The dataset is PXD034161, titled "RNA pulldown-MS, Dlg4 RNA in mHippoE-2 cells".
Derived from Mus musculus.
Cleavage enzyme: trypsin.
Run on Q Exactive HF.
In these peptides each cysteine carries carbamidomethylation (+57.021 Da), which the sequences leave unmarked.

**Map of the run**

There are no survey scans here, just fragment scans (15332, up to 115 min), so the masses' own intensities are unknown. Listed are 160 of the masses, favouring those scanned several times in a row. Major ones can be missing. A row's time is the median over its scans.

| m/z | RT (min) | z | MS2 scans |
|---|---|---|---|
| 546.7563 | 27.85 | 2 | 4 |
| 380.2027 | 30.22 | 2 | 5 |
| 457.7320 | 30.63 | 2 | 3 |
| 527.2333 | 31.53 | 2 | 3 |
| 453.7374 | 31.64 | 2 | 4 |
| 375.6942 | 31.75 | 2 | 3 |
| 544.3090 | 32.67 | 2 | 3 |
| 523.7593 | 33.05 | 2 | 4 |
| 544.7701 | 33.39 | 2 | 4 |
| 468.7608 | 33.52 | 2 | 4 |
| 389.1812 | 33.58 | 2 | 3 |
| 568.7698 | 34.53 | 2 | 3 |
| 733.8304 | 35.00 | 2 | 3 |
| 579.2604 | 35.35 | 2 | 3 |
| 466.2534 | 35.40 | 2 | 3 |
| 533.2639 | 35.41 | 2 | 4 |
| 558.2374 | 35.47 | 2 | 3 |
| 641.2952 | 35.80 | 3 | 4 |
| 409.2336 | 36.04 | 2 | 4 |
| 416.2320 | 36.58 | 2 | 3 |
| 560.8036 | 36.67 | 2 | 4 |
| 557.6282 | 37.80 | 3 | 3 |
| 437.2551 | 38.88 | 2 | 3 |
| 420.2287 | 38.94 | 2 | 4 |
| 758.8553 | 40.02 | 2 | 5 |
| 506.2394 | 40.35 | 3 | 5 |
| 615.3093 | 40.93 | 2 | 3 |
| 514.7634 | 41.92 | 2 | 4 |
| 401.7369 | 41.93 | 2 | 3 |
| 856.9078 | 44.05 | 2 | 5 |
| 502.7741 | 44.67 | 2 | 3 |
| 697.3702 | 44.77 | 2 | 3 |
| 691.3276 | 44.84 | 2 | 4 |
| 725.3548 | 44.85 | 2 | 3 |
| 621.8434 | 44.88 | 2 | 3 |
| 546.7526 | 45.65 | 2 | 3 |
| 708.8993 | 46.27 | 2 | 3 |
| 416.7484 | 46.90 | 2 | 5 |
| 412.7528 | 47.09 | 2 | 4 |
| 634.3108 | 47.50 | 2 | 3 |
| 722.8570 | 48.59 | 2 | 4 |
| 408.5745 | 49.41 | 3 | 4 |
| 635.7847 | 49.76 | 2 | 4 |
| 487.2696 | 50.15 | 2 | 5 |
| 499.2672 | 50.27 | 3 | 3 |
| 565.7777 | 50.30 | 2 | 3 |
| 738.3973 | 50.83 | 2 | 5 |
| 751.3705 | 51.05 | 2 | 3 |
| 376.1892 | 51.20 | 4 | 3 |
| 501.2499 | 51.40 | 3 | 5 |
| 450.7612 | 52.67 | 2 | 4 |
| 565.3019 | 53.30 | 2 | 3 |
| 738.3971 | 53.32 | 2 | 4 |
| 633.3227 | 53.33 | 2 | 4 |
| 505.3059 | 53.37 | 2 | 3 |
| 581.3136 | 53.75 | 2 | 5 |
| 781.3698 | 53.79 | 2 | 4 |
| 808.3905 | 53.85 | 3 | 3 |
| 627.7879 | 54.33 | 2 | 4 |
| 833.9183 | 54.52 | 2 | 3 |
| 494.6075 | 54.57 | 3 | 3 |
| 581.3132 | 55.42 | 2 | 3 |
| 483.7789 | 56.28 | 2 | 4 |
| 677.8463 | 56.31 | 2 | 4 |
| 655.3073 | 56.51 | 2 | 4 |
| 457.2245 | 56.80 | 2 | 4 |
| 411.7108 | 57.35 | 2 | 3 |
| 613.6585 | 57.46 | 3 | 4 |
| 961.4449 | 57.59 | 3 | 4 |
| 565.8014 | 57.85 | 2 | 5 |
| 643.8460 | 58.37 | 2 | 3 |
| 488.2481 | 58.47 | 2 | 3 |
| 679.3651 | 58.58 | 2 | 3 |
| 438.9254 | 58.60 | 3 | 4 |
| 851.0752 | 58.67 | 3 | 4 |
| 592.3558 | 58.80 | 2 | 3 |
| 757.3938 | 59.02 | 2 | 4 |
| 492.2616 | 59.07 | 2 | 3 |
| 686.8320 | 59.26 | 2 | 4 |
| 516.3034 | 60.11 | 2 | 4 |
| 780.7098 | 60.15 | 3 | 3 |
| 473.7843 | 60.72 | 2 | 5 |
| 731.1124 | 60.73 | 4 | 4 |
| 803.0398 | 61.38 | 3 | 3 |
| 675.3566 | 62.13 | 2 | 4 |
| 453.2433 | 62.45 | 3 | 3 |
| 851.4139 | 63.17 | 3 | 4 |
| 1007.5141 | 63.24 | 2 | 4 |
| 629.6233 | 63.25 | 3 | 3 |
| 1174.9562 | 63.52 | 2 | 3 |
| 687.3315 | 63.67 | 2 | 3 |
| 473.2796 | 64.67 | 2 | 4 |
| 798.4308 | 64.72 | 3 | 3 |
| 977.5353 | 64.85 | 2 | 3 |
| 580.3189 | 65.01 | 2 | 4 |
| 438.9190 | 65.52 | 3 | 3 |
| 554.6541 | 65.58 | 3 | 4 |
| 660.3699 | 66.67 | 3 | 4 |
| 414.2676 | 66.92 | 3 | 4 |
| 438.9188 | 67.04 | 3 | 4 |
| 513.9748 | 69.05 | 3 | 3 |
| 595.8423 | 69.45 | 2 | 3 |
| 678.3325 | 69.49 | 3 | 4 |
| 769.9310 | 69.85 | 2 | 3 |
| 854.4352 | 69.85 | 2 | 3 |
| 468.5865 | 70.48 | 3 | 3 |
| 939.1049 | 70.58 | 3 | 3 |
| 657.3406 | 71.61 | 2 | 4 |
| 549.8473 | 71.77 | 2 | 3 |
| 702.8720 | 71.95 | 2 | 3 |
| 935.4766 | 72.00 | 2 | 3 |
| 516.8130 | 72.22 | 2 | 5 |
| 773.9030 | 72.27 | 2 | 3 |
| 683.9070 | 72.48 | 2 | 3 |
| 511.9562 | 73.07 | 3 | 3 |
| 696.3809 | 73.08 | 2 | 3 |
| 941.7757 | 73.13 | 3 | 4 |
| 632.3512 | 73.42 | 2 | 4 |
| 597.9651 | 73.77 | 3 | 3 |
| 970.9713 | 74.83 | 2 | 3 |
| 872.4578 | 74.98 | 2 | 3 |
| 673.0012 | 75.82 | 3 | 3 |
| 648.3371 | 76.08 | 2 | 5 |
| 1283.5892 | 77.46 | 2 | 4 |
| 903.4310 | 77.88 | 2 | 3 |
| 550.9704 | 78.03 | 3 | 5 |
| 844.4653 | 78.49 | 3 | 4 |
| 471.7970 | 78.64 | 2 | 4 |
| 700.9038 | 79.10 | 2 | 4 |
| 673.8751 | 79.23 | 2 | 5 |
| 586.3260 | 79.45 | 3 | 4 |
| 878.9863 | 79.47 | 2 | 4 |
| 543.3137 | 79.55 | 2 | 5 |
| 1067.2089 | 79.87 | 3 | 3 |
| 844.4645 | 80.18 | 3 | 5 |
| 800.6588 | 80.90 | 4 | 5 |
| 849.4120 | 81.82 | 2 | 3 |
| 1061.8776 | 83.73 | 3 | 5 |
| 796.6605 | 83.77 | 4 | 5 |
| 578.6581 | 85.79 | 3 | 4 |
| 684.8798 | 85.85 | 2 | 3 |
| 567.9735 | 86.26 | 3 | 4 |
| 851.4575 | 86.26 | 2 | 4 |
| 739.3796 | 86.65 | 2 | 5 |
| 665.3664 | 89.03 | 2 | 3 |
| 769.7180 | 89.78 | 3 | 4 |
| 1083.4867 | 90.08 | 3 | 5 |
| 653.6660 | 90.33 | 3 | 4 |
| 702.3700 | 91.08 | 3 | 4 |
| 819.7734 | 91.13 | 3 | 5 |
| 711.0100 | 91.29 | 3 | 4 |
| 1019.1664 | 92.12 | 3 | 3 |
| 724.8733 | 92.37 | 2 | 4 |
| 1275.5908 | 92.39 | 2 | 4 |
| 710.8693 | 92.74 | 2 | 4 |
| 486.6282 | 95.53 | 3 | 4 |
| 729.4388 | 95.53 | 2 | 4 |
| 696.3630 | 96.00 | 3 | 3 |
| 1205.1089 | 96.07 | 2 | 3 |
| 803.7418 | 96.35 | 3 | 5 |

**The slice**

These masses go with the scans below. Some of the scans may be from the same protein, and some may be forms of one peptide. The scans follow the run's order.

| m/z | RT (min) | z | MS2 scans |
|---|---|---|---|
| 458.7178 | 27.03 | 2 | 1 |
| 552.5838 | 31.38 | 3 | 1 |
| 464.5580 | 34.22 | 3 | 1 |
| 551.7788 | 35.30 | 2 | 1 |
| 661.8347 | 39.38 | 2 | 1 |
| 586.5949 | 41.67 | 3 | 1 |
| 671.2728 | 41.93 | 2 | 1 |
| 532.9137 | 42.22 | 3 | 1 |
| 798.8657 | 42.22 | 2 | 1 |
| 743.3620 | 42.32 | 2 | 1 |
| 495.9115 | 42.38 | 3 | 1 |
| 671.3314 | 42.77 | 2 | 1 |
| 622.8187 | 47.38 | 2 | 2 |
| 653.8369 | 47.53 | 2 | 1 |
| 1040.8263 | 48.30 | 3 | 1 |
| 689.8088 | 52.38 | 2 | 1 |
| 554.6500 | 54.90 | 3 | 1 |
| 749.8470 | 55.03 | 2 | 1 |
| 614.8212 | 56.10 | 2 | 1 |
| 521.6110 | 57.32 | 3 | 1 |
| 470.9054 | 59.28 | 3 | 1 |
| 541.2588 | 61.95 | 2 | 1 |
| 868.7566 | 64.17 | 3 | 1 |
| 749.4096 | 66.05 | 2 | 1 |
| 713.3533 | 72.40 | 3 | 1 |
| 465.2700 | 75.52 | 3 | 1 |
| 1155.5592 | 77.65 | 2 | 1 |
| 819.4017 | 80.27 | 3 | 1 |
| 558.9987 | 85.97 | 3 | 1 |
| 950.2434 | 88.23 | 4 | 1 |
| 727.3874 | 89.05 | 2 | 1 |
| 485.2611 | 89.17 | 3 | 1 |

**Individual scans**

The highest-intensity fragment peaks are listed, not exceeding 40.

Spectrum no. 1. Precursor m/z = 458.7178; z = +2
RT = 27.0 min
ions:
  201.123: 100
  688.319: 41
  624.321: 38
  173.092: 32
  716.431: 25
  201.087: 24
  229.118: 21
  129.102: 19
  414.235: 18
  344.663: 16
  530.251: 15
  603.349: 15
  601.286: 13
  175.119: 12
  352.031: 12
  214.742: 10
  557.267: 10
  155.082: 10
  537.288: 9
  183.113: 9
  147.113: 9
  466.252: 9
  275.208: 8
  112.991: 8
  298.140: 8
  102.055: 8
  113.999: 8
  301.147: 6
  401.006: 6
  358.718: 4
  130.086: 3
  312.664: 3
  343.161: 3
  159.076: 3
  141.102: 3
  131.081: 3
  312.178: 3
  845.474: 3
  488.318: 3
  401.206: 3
Rank 1: DLSAAM[+15.9949]HR
Reliability: very high
Source protein: Rho guanine nucleotide exchange factor 17 (Arhgef17, Q80U35)
Labelled peaks: 131.081 -> SA-CO internal, 159.076 -> SA internal, 175.119 -> y1, 201.123 -> a2, 229.118 -> b2, 298.140 -> b3-H2O, 301.147 -> y5^2, 312.178 -> y2, 312.664 -> y6-CH4SO^2, 344.663 -> y6^2, 401.206 -> y7^2, 466.252 -> y4-CH4SO, 530.251 -> y4, 537.288 -> y5-CH4SO, 601.286 -> y5, 624.321 -> y6-CH4SO, 688.319 -> y6

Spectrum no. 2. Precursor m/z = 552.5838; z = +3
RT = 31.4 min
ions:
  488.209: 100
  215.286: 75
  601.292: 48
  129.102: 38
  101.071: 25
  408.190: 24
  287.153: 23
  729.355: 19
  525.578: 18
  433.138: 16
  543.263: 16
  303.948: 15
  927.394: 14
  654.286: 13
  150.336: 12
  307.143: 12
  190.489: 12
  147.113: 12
Rank 1: SREDIQGSEM[+15.9949]VTCK
Reliability: very high
Source protein: Gigaxonin (Gan, Q8CA72)
Labelled peaks: 101.071 -> immonium Q, 129.102 -> y1-H2O, 147.113 -> y1, 307.143 -> y2, 408.190 -> y3, 488.209 -> b4, 601.292 -> b5, 654.286 -> y5, 729.355 -> b6, 927.394 -> y8

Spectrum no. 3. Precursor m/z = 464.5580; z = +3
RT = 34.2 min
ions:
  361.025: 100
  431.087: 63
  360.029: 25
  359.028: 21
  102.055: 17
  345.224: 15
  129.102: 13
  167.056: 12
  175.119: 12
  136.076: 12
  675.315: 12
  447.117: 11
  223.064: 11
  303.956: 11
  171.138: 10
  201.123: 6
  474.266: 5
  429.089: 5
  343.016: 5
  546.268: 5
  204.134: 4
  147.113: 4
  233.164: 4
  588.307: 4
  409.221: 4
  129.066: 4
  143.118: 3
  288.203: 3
Rank 1: M[+15.9949]RLEEENEGLR
Reliability: high
Source protein: Microtubule cross-linking factor 2 (Mtcl2, E1U8D0)
Labelled peaks: 102.055 -> immonium E, 175.119 -> y1, 288.203 -> y2, 345.224 -> y3, 474.266 -> y4, 546.268 -> b4, 588.307 -> y5, 675.315 -> b5

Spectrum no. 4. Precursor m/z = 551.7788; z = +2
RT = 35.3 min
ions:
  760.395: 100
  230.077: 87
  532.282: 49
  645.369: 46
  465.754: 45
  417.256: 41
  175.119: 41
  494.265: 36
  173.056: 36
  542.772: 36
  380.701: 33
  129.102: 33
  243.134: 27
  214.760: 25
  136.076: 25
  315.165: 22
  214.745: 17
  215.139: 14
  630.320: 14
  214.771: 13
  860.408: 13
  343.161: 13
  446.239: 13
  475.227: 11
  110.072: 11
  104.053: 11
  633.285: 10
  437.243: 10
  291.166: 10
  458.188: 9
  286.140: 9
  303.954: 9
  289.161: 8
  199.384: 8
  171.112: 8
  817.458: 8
Rank 1: DGGLDLDKNR
Reliability: very high
Source protein: Rho guanine nucleotide exchange factor 17 (Arhgef17, Q80U35)
Labelled peaks: 171.112 -> GL internal, 173.056 -> b2, 175.119 -> y1, 230.077 -> b3, 286.140 -> GLD internal, 289.161 -> y2, 315.165 -> a4, 343.161 -> b4, 380.701 -> y6^2, 417.256 -> y3, 437.243 -> y7^2, 458.188 -> b5, 465.754 -> y8^2, 494.265 -> y9^2, 532.282 -> y4, 542.772 -> precursor-H2O^2, 645.369 -> y5, 760.395 -> y6

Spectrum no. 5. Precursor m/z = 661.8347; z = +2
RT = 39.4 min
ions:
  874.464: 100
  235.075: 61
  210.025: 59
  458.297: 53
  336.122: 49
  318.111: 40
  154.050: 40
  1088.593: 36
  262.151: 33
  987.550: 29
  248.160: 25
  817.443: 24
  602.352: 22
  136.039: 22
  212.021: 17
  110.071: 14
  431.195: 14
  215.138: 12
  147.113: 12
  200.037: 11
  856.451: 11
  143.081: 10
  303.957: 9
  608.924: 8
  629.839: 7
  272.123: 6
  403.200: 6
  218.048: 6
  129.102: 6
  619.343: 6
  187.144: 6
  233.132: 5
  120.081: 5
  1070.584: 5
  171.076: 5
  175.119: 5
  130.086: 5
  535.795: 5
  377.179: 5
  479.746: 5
Rank 1: SM[+15.9949]TLGSQGSPITK
Reliability: very high
Source protein: Rho guanine nucleotide exchange factor 17 (Arhgef17, Q80U35)
Labelled peaks: 129.102 -> y1-H2O, 130.086 -> y1-NH3, 147.113 -> y1, 171.076 -> b2-CH4SO, 187.144 -> TL-CO internal, 215.138 -> TL internal, 235.075 -> b2, 248.160 -> y2, 272.123 -> b3-CH4SO, 318.111 -> b3-H2O, 336.122 -> b3, 431.195 -> b4-H2O, 458.297 -> y4, 535.795 -> y11-H2O^2, 602.352 -> y6, 629.839 -> precursor-CH4SO^2, 817.443 -> y8, 856.451 -> y9-H2O, 874.464 -> y9, 987.550 -> y10, 1070.584 -> y11-H2O, 1088.593 -> y11

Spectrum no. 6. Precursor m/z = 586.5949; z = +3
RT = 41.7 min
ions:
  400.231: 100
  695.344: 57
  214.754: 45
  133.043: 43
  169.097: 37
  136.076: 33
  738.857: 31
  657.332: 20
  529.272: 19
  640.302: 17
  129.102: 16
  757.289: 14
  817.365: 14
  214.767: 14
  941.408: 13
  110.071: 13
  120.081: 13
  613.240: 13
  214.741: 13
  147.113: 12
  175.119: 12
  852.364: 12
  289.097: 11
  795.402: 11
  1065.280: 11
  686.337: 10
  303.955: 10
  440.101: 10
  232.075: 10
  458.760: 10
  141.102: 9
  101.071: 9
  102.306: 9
Rank 1: DCSHIGSLACQEPAGR
Reliability: high
Source protein: Microtubule cross-linking factor 2 (Mtcl2, E1U8D0)
Labelled peaks: 101.071 -> immonium Q, 110.071 -> immonium H, 133.043 -> immonium C(cam), 175.119 -> y1, 400.231 -> y4, 529.272 -> y5, 613.240 -> b5, 640.302 -> y6-NH3, 657.332 -> y6, 757.289 -> b7, 817.365 -> y7, 852.364 -> b8-H2O, 941.408 -> b9

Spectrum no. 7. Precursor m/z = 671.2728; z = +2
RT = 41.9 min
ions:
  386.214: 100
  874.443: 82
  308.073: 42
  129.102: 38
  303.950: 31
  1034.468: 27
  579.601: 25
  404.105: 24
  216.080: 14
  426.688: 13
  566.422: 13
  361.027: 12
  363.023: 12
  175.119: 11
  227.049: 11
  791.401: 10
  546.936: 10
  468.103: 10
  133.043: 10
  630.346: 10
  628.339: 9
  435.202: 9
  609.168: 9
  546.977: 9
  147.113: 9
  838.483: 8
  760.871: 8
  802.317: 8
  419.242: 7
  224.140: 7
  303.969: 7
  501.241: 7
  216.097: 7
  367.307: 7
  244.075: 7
Rank 1: CM[+15.9949]CPLYDPNR
Reliability: very high
Source protein: Gigaxonin (Gan, Q8CA72)
Labelled peaks: 133.043 -> a1, 175.119 -> y1, 244.075 -> b2-CH4SO, 308.073 -> b2, 386.214 -> y3, 404.105 -> b3-CH4SO, 468.103 -> b3, 501.241 -> y4, 874.443 -> y7, 1034.468 -> y8

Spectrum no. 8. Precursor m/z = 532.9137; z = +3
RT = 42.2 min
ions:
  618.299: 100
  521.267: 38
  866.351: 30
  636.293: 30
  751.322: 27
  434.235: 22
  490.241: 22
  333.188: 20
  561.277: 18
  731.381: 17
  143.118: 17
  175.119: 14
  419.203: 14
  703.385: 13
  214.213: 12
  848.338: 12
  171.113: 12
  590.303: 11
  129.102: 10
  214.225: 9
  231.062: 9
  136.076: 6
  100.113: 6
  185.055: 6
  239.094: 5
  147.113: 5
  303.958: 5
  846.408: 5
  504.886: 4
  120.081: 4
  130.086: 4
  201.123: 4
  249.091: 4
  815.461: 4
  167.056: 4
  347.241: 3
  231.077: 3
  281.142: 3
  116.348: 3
Rank 1: RFDAAGLDDDSTGTR
Reliability: very high
Source protein: Rho guanine nucleotide exchange factor 17 (Arhgef17, Q80U35)
Labelled peaks: 120.081 -> immonium F, 143.118 -> GL-CO internal, 171.113 -> GL internal, 175.119 -> y1, 231.062 -> DD internal, 281.142 -> b5^2, 333.188 -> y3, 419.203 -> b3, 434.235 -> y4, 490.241 -> b4, 521.267 -> y5, 561.277 -> b5, 590.303 -> a6, 618.299 -> b6, 636.293 -> y6, 703.385 -> a7, 731.381 -> b7, 751.322 -> y7, 846.408 -> b8, 848.338 -> y8-H2O, 866.351 -> y8

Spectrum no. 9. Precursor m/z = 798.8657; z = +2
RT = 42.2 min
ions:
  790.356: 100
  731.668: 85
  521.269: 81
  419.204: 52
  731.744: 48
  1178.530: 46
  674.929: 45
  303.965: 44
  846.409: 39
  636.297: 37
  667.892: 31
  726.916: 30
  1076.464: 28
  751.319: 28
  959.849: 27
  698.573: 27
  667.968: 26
Same neutral mass as scan 8, at another charge and at about the same time. Shared peaks include that scan's b3, b8, y5, y6 and y7.
Rank 1: RFDAAGLDDDSTGTR
Reliability: high
Source protein: Rho guanine nucleotide exchange factor 17 (Arhgef17, Q80U35)
Labelled peaks: 419.204 -> b3, 521.269 -> y5, 636.297 -> y6, 751.319 -> y7, 790.356 -> precursor-NH3^2, 846.409 -> b8, 1076.464 -> b10, 1178.530 -> y12

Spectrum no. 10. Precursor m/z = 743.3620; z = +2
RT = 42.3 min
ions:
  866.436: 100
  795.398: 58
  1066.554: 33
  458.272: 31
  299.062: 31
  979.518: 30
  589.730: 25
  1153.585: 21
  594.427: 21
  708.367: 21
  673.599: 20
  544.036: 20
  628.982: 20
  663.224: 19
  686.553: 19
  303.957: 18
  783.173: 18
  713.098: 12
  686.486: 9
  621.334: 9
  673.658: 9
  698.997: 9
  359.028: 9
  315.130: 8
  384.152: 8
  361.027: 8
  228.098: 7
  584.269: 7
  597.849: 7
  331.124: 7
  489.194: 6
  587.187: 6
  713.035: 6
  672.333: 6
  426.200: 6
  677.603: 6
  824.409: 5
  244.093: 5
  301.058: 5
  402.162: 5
Rank 1: ASSSSSIASSYPVSR
Reliability: very high
Source protein: Rho guanine nucleotide exchange factor 17 (Arhgef17, Q80U35)
Labelled peaks: 228.098 -> b3-H2O, 315.130 -> b4-H2O, 402.162 -> b5-H2O, 458.272 -> y4, 489.194 -> b6-H2O, 621.334 -> y5, 708.367 -> y6, 795.398 -> y7, 866.436 -> y8, 979.518 -> y9, 1066.554 -> y10, 1153.585 -> y11

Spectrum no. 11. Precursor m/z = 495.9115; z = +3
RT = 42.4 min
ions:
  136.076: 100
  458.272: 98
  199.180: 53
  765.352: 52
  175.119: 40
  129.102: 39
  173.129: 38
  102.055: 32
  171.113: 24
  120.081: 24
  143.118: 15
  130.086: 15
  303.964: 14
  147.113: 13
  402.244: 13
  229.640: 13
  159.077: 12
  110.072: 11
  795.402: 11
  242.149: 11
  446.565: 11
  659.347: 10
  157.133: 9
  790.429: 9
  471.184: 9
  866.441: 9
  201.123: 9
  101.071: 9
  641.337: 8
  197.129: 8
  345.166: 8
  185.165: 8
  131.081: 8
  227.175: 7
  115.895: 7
The same neutral mass as scan 10, at another charge and at about the same time. Shared peaks include that scan's y4, y7 and y8.
Rank 1: ASSSSSIASSYPVSR
Reliability: high
Source protein: Rho guanine nucleotide exchange factor 17 (Arhgef17, Q80U35)
Labelled peaks: 131.081 -> a2, 136.076 -> immonium Y, 159.077 -> b2, 175.119 -> y1, 229.640 -> y4^2, 458.272 -> y4, 795.402 -> y7, 866.441 -> y8

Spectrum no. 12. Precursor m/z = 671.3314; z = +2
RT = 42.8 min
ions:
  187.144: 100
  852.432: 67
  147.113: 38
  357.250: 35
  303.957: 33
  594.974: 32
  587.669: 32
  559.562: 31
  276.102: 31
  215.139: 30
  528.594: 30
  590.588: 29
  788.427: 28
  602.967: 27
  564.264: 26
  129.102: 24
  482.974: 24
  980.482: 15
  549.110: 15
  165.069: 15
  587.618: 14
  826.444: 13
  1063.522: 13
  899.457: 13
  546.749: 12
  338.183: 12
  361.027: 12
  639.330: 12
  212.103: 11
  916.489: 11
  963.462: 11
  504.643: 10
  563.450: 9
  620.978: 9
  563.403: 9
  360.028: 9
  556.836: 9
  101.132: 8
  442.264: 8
Rank 1: TLM[+15.9949]QGYM[+15.9949]QPLK
Reliability: very high
Source protein: Rho guanine nucleotide exchange factor 17 (Arhgef17, Q80U35)
Labelled peaks: 129.102 -> y1-H2O, 147.113 -> y1, 187.144 -> a2, 215.139 -> b2, 357.250 -> y3, 564.264 -> y9^2, 639.330 -> precursor-CH4SO^2, 788.427 -> y7-CH4SO, 852.432 -> y7, 916.489 -> y8-CH4SO, 963.462 -> y8-NH3, 980.482 -> y8, 1063.522 -> y9-CH4SO

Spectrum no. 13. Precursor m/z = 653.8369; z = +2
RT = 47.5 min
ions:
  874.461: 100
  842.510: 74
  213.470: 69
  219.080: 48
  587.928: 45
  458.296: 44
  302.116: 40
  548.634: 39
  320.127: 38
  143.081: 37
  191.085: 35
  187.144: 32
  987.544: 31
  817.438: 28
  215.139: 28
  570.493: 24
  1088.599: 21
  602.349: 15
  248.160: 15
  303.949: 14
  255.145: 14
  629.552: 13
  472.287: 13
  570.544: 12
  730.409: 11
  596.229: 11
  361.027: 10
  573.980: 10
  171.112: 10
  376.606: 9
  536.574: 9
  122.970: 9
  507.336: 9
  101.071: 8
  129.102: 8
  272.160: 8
Relative to scan 5, this peptide measures about 16.00 Da lighter. Recurring here: that scan's y2, y4, y6, y8, y9, y10 and y11. Shifted by that mass: that scan's b2 to 219.080, b3 to 320.127.
Rank 1: SMTLGSQGSPITK
Reliability: very high
Source protein: Rho guanine nucleotide exchange factor 17 (Arhgef17, Q80U35)
Labelled peaks: 101.071 -> immonium Q, 129.102 -> y1-H2O, 171.112 -> LG internal, 187.144 -> TL-CO internal, 191.085 -> a2, 215.139 -> TL internal, 219.080 -> b2, 248.160 -> y2, 272.160 -> TLG internal, 302.116 -> b3-H2O, 320.127 -> b3, 458.296 -> y4, 602.349 -> y6, 730.409 -> y7, 817.438 -> y8, 874.461 -> y9, 987.544 -> y10, 1088.599 -> y11

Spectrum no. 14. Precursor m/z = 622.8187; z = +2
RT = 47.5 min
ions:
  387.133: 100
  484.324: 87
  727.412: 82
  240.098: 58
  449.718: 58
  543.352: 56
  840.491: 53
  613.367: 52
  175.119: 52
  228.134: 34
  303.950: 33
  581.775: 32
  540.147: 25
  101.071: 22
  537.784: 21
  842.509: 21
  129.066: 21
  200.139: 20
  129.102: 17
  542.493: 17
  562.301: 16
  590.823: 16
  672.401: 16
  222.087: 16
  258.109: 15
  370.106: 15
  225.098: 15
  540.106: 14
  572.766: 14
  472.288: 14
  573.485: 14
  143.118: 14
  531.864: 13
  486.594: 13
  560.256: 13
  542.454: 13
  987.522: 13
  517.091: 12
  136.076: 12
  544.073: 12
Rank 1: EQM[+15.9949]LNEPLVR
Reliability: very high
Source protein: Gigaxonin (Gan, Q8CA72)
Labelled peaks: 101.071 -> immonium Q, 175.119 -> y1, 200.139 -> LN-CO internal, 228.134 -> LN internal, 240.098 -> b2-H2O, 258.109 -> b2, 387.133 -> b3-H2O, 484.324 -> y4, 590.823 -> precursor-CH4SO^2, 613.367 -> y5, 727.412 -> y6, 840.491 -> y7, 987.522 -> y8

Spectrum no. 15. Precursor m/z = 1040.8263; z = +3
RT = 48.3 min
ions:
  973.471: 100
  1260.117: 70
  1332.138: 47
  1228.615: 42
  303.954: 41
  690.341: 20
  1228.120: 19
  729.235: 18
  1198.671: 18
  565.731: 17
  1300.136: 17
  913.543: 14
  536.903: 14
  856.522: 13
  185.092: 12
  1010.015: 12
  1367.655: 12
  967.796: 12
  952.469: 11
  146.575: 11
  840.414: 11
Rank 1: DSPSAGSPM[+15.9949]EQSESTLSQSPTSPTTRPTLK
Reliability: low
Source protein: Rho guanine nucleotide exchange factor 17 (Arhgef17, Q80U35), if the peptide is right
Labelled peaks: 913.543 -> y8, 973.471 -> y28^3, 1198.671 -> y11, 1228.120 -> y23-CH4SO^2, 1228.615 -> y23-CH4SO^2 iso1, 1260.117 -> y23^2, 1300.136 -> y25-CH4SO^2, 1332.138 -> y25^2, 1367.655 -> y26^2

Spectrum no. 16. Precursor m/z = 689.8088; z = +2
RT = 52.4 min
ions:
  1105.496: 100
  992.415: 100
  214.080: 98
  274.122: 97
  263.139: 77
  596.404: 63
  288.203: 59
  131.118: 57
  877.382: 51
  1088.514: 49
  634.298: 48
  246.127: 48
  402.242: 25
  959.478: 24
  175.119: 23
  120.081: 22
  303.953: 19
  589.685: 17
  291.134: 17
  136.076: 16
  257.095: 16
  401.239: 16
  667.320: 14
Rank 1: LCLDNECADLR
Reliability: very high
Source protein: Microtubule cross-linking factor 2 (Mtcl2, E1U8D0)
Labelled peaks: 175.119 -> y1, 246.127 -> a2, 274.122 -> b2, 288.203 -> y2, 634.298 -> y5, 877.382 -> y7, 992.415 -> y8, 1105.496 -> y9

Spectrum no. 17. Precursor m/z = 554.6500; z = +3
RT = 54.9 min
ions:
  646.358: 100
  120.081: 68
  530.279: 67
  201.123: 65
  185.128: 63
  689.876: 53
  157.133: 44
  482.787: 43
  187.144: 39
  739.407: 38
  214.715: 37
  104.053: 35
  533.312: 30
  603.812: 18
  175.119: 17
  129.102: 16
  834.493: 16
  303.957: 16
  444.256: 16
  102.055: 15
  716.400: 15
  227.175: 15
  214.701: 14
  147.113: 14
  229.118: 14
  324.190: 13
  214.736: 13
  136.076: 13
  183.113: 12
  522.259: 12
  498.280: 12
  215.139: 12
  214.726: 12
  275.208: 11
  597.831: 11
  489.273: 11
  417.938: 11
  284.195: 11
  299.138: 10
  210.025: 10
Rank 1: ALVSPETPPTPGALRR
Reliability: high
Source protein: Rho guanine nucleotide exchange factor 17 (Arhgef17, Q80U35)
Labelled peaks: 102.055 -> immonium E, 157.133 -> a2, 175.119 -> y1, 185.128 -> b2, 284.195 -> b3, 482.787 -> y9^2, 522.259 -> PETPP internal, 533.312 -> y10^2, 597.831 -> y11^2, 646.358 -> y12^2, 689.876 -> y13^2, 739.407 -> y14^2

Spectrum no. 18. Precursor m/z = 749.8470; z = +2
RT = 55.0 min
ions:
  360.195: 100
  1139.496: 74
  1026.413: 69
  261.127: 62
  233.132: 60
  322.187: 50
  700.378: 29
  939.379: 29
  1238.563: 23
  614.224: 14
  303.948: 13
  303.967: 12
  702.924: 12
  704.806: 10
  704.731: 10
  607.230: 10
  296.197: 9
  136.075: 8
Rank 1: M[+15.9949]LVISGGDGSEDFR
Reliability: high
Source protein: Rho guanine nucleotide exchange factor 17 (Arhgef17, Q80U35)
Labelled peaks: 233.132 -> a2, 261.127 -> b2, 296.197 -> b3-CH4SO, 322.187 -> y2, 360.195 -> b3, 939.379 -> y9, 1026.413 -> y10, 1139.496 -> y11, 1238.563 -> y12

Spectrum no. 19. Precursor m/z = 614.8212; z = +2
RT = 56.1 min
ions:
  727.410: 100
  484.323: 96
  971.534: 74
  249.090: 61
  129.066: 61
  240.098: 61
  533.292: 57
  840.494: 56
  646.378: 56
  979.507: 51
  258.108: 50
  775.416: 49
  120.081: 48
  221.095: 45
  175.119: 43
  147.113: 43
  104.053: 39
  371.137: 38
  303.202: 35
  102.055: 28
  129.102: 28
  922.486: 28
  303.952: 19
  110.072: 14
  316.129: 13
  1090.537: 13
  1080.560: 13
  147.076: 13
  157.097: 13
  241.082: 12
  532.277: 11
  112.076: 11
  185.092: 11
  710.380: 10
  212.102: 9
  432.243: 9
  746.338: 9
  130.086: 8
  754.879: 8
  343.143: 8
Against scan 14, this peptide measures about 16.00 Da lighter. Shared peaks include that scan's b2, y1, y4, y6 and y7. Moved by the same mass: scan 14's y8 to 971.534.
Rank 1: EQMLNEPLVR
Reliability: very high
Source protein: Gigaxonin (Gan, Q8CA72)
Labelled peaks: 102.055 -> a1, 104.053 -> immonium M, 175.119 -> y1, 240.098 -> b2-H2O, 241.082 -> b2-NH3, 258.108 -> b2, 371.137 -> b3-H2O, 484.323 -> y4, 710.380 -> y6-NH3, 727.410 -> y6, 840.494 -> y7, 971.534 -> y8

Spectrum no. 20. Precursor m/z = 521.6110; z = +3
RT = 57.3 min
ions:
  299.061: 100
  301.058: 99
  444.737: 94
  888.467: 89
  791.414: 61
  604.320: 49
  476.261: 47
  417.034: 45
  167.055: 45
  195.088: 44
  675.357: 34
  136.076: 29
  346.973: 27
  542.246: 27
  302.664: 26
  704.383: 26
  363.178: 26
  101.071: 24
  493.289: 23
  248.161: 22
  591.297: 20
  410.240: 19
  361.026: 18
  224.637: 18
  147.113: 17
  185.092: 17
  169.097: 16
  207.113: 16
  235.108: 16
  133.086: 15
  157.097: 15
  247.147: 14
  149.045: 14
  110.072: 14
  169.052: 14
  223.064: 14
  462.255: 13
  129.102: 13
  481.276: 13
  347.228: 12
Rank 1: GHPALQAPSLEDVTK
Reliability: very high
Source protein: Rho guanine nucleotide exchange factor 17 (Arhgef17, Q80U35)
Labelled peaks: 101.071 -> immonium Q, 110.072 -> immonium H, 129.102 -> y1-H2O, 147.113 -> y1, 157.097 -> PS-CO internal, 169.097 -> PA internal, 185.092 -> PS internal, 195.088 -> b2, 248.161 -> y2, 302.664 -> b6^2, 347.228 -> y3, 363.178 -> b4, 410.240 -> PALQ internal, 444.737 -> y8^2, 462.255 -> y4, 476.261 -> b5, 481.276 -> PALQA internal, 542.246 -> PSLED internal, 591.297 -> y5, 604.320 -> b6, 675.357 -> b7, 704.383 -> y6, 791.414 -> y7, 888.467 -> y8

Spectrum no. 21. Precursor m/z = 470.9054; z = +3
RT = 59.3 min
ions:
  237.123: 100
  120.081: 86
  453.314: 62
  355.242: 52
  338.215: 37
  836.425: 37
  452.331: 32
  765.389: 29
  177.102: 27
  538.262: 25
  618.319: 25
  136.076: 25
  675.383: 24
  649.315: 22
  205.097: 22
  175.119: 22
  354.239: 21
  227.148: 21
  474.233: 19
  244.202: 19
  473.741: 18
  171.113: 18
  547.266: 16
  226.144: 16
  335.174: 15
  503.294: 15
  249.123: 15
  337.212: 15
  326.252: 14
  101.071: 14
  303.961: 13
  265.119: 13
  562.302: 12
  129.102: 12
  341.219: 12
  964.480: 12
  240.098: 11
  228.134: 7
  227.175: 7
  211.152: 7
Rank 1: LGFEQAFDEAKR
Reliability: very high
Source protein: Rho guanine nucleotide exchange factor 17 (Arhgef17, Q80U35)
Labelled peaks: 101.071 -> immonium Q, 120.081 -> immonium F, 171.113 -> b2, 175.119 -> y1, 473.741 -> y8-H2O^2, 474.233 -> y8-NH3^2, 503.294 -> y4, 538.262 -> y9-H2O^2, 547.266 -> y9^2, 618.319 -> y5, 649.315 -> y11^2, 765.389 -> y6, 836.425 -> y7, 964.480 -> y8

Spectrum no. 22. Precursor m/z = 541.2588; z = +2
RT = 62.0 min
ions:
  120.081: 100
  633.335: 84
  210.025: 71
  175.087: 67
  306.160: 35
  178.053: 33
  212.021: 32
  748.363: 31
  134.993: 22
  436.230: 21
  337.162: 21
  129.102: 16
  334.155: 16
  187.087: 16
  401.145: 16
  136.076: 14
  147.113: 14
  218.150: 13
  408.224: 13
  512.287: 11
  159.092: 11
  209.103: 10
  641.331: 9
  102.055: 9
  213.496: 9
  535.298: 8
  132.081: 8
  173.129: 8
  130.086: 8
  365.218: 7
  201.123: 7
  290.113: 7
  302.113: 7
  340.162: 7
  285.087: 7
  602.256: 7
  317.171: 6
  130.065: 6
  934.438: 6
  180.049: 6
Rank 1: FWDPQNFK
Reliability: very high
Source protein: Rho guanine nucleotide exchange factor 17 (Arhgef17, Q80U35)
Labelled peaks: 120.081 -> immonium F, 129.102 -> y1-H2O, 130.086 -> y1-NH3, 147.113 -> y1, 159.092 -> immonium W, 302.113 -> WD internal, 306.160 -> a2, 317.171 -> y5^2, 334.155 -> b2, 340.162 -> PQN internal, 408.224 -> y3, 633.335 -> y5, 748.363 -> y6, 934.438 -> y7

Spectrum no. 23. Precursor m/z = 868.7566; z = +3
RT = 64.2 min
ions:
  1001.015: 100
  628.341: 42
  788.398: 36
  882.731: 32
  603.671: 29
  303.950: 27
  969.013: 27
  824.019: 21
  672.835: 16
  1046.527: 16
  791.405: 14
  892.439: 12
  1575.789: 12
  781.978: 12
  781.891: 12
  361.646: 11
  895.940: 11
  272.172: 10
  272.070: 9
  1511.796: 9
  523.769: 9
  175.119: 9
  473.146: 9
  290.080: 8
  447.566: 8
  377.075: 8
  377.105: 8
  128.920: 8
Rank 1: ECSNIPLSQPQQGEAM[+15.9949]LASFKPR
Reliability: high
Source protein: Gigaxonin (Gan, Q8CA72)
Labelled peaks: 175.119 -> y1, 272.070 -> b2-H2O, 272.172 -> y2, 290.080 -> b2, 473.146 -> b4-H2O, 788.398 -> y14^2, 895.940 -> y16^2, 969.013 -> y18-CH4SO^2, 1001.015 -> y18^2, 1511.796 -> y14-CH4SO, 1575.789 -> y14

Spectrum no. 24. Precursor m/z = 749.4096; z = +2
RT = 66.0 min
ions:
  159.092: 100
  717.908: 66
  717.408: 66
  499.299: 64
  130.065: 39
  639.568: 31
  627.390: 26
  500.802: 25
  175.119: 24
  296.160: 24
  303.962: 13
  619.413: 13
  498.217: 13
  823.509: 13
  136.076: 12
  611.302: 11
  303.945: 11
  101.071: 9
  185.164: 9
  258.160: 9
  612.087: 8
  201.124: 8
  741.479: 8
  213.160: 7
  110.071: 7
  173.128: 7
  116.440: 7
Rank 1: [-17.0265]-QALSDLM[+15.9949]IKPVQR
Reliability: very high
Source protein: Rho guanine nucleotide exchange factor 17 (Arhgef17, Q80U35)
Labelled peaks: 101.071 -> immonium Q, 175.119 -> y1, 296.160 -> b3, 498.217 -> b5, 499.299 -> y4, 500.802 -> y8^2, 611.302 -> b6, 627.390 -> y5, 717.408 -> precursor-CH4SO^2, 717.908 -> precursor-CH4SO^2 iso1, 823.509 -> y7-CH4SO

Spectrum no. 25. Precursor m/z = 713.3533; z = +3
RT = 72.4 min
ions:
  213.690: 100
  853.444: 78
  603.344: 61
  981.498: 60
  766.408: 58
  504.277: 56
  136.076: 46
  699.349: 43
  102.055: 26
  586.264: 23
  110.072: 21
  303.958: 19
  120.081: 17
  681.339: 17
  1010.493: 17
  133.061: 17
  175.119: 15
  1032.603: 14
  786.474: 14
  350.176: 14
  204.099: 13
Rank 1: HVTM[+15.9949]TLLDTEQSYVESLR
Reliability: high
Source protein: Rho guanine nucleotide exchange factor 17 (Arhgef17, Q80U35)
Labelled peaks: 102.055 -> immonium E, 110.072 -> immonium H, 136.076 -> immonium Y, 175.119 -> y1, 350.176 -> b6^2, 504.277 -> y4, 586.264 -> b5, 603.344 -> y5, 681.339 -> b6-H2O, 699.349 -> b6, 766.408 -> y6, 853.444 -> y7, 981.498 -> y8, 1010.493 -> b9-H2O

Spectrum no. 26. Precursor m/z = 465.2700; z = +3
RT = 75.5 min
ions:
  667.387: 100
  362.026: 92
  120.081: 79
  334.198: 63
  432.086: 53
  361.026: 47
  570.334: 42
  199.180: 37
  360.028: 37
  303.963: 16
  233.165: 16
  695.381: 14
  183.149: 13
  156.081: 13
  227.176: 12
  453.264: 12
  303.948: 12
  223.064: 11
Rank 1: ILCIGAVPGLQPR
Reliability: high
Source protein: Rho guanine nucleotide exchange factor 17 (Arhgef17, Q80U35)
Labelled peaks: 199.180 -> a2, 227.176 -> b2, 334.198 -> y6^2, 570.334 -> y5, 667.387 -> y6

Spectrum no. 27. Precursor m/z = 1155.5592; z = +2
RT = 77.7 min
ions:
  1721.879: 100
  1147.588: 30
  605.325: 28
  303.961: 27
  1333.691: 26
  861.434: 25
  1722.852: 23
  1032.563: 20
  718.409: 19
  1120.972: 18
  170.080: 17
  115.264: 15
Rank 1: AATSEEPSGFSVDSNLLGSLNSK
Reliability: high
Source protein: Rho guanine nucleotide exchange factor 17 (Arhgef17, Q80U35)
Labelled peaks: 605.325 -> y6, 718.409 -> y7, 861.434 -> y17^2, 1032.563 -> y10, 1147.588 -> y11, 1333.691 -> y13, 1721.879 -> y17

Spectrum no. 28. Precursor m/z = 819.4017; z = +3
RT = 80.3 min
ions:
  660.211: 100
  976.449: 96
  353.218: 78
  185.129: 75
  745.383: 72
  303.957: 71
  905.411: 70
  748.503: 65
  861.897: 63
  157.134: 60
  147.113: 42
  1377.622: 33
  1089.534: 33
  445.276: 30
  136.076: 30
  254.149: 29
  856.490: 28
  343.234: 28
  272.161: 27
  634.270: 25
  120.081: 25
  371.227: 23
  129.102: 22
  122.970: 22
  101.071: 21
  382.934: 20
Rank 1: ALSVVYTPTFCQLACGQDGQLK
Reliability: very high
Source protein: Ribonucleoprotein PTB-binding 1 (Raver1, Q9CW46)
Labelled peaks: 101.071 -> immonium Q, 120.081 -> immonium F, 129.102 -> y1-H2O, 136.076 -> immonium Y, 147.113 -> y1, 157.134 -> a2, 185.129 -> b2, 254.149 -> b3-H2O, 272.161 -> b3, 343.234 -> a4, 353.218 -> b4-H2O, 371.227 -> b4, 445.276 -> y4, 745.383 -> y7, 861.897 -> y15^2, 905.411 -> y8, 976.449 -> y9, 1089.534 -> y10, 1377.622 -> y12

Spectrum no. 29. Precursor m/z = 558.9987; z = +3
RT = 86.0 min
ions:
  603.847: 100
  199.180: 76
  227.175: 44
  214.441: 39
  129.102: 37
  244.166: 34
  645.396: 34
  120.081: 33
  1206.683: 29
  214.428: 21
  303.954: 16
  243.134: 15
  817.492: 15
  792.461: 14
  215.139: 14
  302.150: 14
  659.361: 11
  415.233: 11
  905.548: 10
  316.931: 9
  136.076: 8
Rank 1: ILIEPGFLFTTAKPK
Reliability: high
Source protein: Microtubule cross-linking factor 2 (Mtcl2, E1U8D0)
Labelled peaks: 120.081 -> immonium F, 129.102 -> y1-H2O, 199.180 -> a2, 215.139 -> IE-CO internal, 227.175 -> b2, 243.134 -> IE internal, 244.166 -> y2, 302.150 -> PGF internal, 415.233 -> PGFL internal, 603.847 -> y11^2, 645.396 -> y6, 659.361 -> y12-H2O^2, 792.461 -> y7, 905.548 -> y8, 1206.683 -> y11

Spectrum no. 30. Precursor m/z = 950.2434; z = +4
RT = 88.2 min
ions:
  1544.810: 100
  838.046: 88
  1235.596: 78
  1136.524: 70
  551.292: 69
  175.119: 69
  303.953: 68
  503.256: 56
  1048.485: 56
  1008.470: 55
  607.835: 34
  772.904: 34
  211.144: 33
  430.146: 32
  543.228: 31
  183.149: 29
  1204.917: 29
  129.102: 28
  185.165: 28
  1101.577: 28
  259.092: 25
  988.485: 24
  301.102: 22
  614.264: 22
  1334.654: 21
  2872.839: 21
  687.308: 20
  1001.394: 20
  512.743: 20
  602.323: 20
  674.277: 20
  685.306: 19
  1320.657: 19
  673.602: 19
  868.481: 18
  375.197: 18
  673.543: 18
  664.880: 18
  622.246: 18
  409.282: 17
Rank 1: TSALKPSSSELLLAGSGAEEDPLPLVVQDQYVQEAR
Reliability: high
Source protein: Rho guanine nucleotide exchange factor 17 (Arhgef17, Q80U35)
Labelled peaks: 175.119 -> y1, 183.149 -> PL-CO internal, 211.144 -> PL internal, 259.092 -> EE internal, 375.197 -> y3, 409.282 -> PLVV internal, 503.256 -> y4, 551.292 -> b11^2, 602.323 -> y5, 607.835 -> b12^2, 772.904 -> y13^2, 988.485 -> b10, 1008.470 -> y8, 1101.577 -> b11, 1136.524 -> y9, 1235.596 -> y10, 1334.654 -> y11, 1544.810 -> y13

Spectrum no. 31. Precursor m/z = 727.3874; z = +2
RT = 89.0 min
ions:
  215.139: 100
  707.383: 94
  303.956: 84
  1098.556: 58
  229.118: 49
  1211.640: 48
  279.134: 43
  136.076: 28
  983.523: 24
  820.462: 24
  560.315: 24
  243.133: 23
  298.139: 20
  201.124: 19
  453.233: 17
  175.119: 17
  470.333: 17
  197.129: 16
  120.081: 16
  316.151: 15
Rank 1: EILDYIFSGQIR
Reliability: very high
Source protein: Gigaxonin (Gan, Q8CA72)
Labelled peaks: 120.081 -> immonium F, 136.076 -> immonium Y, 175.119 -> y1, 201.124 -> LD-CO internal, 215.139 -> a2, 229.118 -> LD internal, 243.133 -> b2, 453.233 -> b4-H2O, 560.315 -> y5, 707.383 -> y6, 820.462 -> y7, 983.523 -> y8, 1098.556 -> y9, 1211.640 -> y10

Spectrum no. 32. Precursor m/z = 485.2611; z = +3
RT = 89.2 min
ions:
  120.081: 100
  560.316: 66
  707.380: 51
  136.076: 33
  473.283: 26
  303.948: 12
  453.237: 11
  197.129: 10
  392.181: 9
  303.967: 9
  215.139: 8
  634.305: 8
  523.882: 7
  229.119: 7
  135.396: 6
Rank 1: EILDYIFSGQIR
Reliability: high
Source protein: Gigaxonin (Gan, Q8CA72)
Labelled peaks: 120.081 -> immonium F, 136.076 -> immonium Y, 215.139 -> a2, 229.119 -> LD internal, 392.181 -> LDY internal, 453.237 -> b4-H2O, 473.283 -> y4, 560.316 -> y5, 634.305 -> b5, 707.380 -> y6

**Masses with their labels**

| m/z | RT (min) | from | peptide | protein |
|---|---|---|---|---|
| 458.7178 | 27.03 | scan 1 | DLSAAM[+15.9949]HR | Arhgef17 |
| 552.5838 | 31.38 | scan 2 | SREDIQGSEM[+15.9949]VTCK | Gan |
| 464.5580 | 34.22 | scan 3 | M[+15.9949]RLEEENEGLR | Mtcl2 |
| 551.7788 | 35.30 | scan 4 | DGGLDLDKNR | Arhgef17 |
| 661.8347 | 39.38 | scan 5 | SM[+15.9949]TLGSQGSPITK | Arhgef17 |
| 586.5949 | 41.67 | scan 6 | DCSHIGSLACQEPAGR | Mtcl2 |
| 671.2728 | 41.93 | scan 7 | CM[+15.9949]CPLYDPNR | Gan |
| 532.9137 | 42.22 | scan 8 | RFDAAGLDDDSTGTR | Arhgef17 |
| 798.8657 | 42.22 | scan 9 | RFDAAGLDDDSTGTR | Arhgef17 |
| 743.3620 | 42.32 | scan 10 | ASSSSSIASSYPVSR | Arhgef17 |
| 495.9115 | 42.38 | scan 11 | ASSSSSIASSYPVSR | Arhgef17 |
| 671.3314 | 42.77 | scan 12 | TLM[+15.9949]QGYM[+15.9949]QPLK | Arhgef17 |
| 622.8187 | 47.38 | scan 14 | EQM[+15.9949]LNEPLVR | Gan |
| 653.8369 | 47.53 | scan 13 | SMTLGSQGSPITK | Arhgef17 |
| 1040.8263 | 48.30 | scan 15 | DSPSAGSPM[+15.9949]EQSESTLSQSPTSPTTRPTLK (uncertain) | Arhgef17, if the peptide is right |
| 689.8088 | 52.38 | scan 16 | LCLDNECADLR | Mtcl2 |
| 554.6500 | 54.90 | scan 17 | ALVSPETPPTPGALRR | Arhgef17 |
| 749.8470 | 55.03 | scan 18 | M[+15.9949]LVISGGDGSEDFR | Arhgef17 |
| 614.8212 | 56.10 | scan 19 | EQMLNEPLVR | Gan |
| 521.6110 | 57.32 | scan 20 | GHPALQAPSLEDVTK | Arhgef17 |
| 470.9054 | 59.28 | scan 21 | LGFEQAFDEAKR | Arhgef17 |
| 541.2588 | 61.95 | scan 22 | FWDPQNFK | Arhgef17 |
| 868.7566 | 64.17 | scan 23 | ECSNIPLSQPQQGEAM[+15.9949]LASFKPR | Gan |
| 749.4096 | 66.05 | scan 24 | [-17.0265]-QALSDLM[+15.9949]IKPVQR | Arhgef17 |
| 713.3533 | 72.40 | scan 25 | HVTM[+15.9949]TLLDTEQSYVESLR | Arhgef17 |
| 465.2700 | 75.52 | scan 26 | ILCIGAVPGLQPR | Arhgef17 |
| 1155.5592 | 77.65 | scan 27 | AATSEEPSGFSVDSNLLGSLNSK | Arhgef17 |
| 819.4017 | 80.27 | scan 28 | ALSVVYTPTFCQLACGQDGQLK | Raver1 |
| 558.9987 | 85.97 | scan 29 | ILIEPGFLFTTAKPK | Mtcl2 |
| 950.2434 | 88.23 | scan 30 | TSALKPSSSELLLAGSGAEEDPLPLVVQDQYVQEAR | Arhgef17 |
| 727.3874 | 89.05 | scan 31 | EILDYIFSGQIR | Gan |
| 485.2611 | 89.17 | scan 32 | EILDYIFSGQIR | Gan |

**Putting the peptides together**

- Scans 1, 4, 5, 8, 9, 10, 11, 12, 13, 17, 18, 20, 21, 22, 24, 25, 26, 27 and 30: 16 peptides of Rho guanine nucleotide exchange factor 17 (Arhgef17, Q80U35). These scans cover residues 88-102, 229-243, 443-452, 553-588, 686-701, 737-759, 986-1000, 1062-1090, 1193-1205, 1403-1410, 1453-1464, 1543-1555, 1797-1817 and 2018-2031 of its 2057 residues. Scan 15 may belong here too.
- Scans 2, 7, 14, 19, 23, 31 and 32: 5 peptides of Gigaxonin (Gan, Q8CA72). These scans cover residues 85-96, 233-242, 247-269, 294-303 and 478-491 of its 597 residues.
- Scans 3, 6, 16 and 29: 4 peptides of Microtubule cross-linking factor 2 (Mtcl2, E1U8D0). These scans cover residues 323-333, 679-689, 1217-1232 and 1270-1284 of its 1654 residues.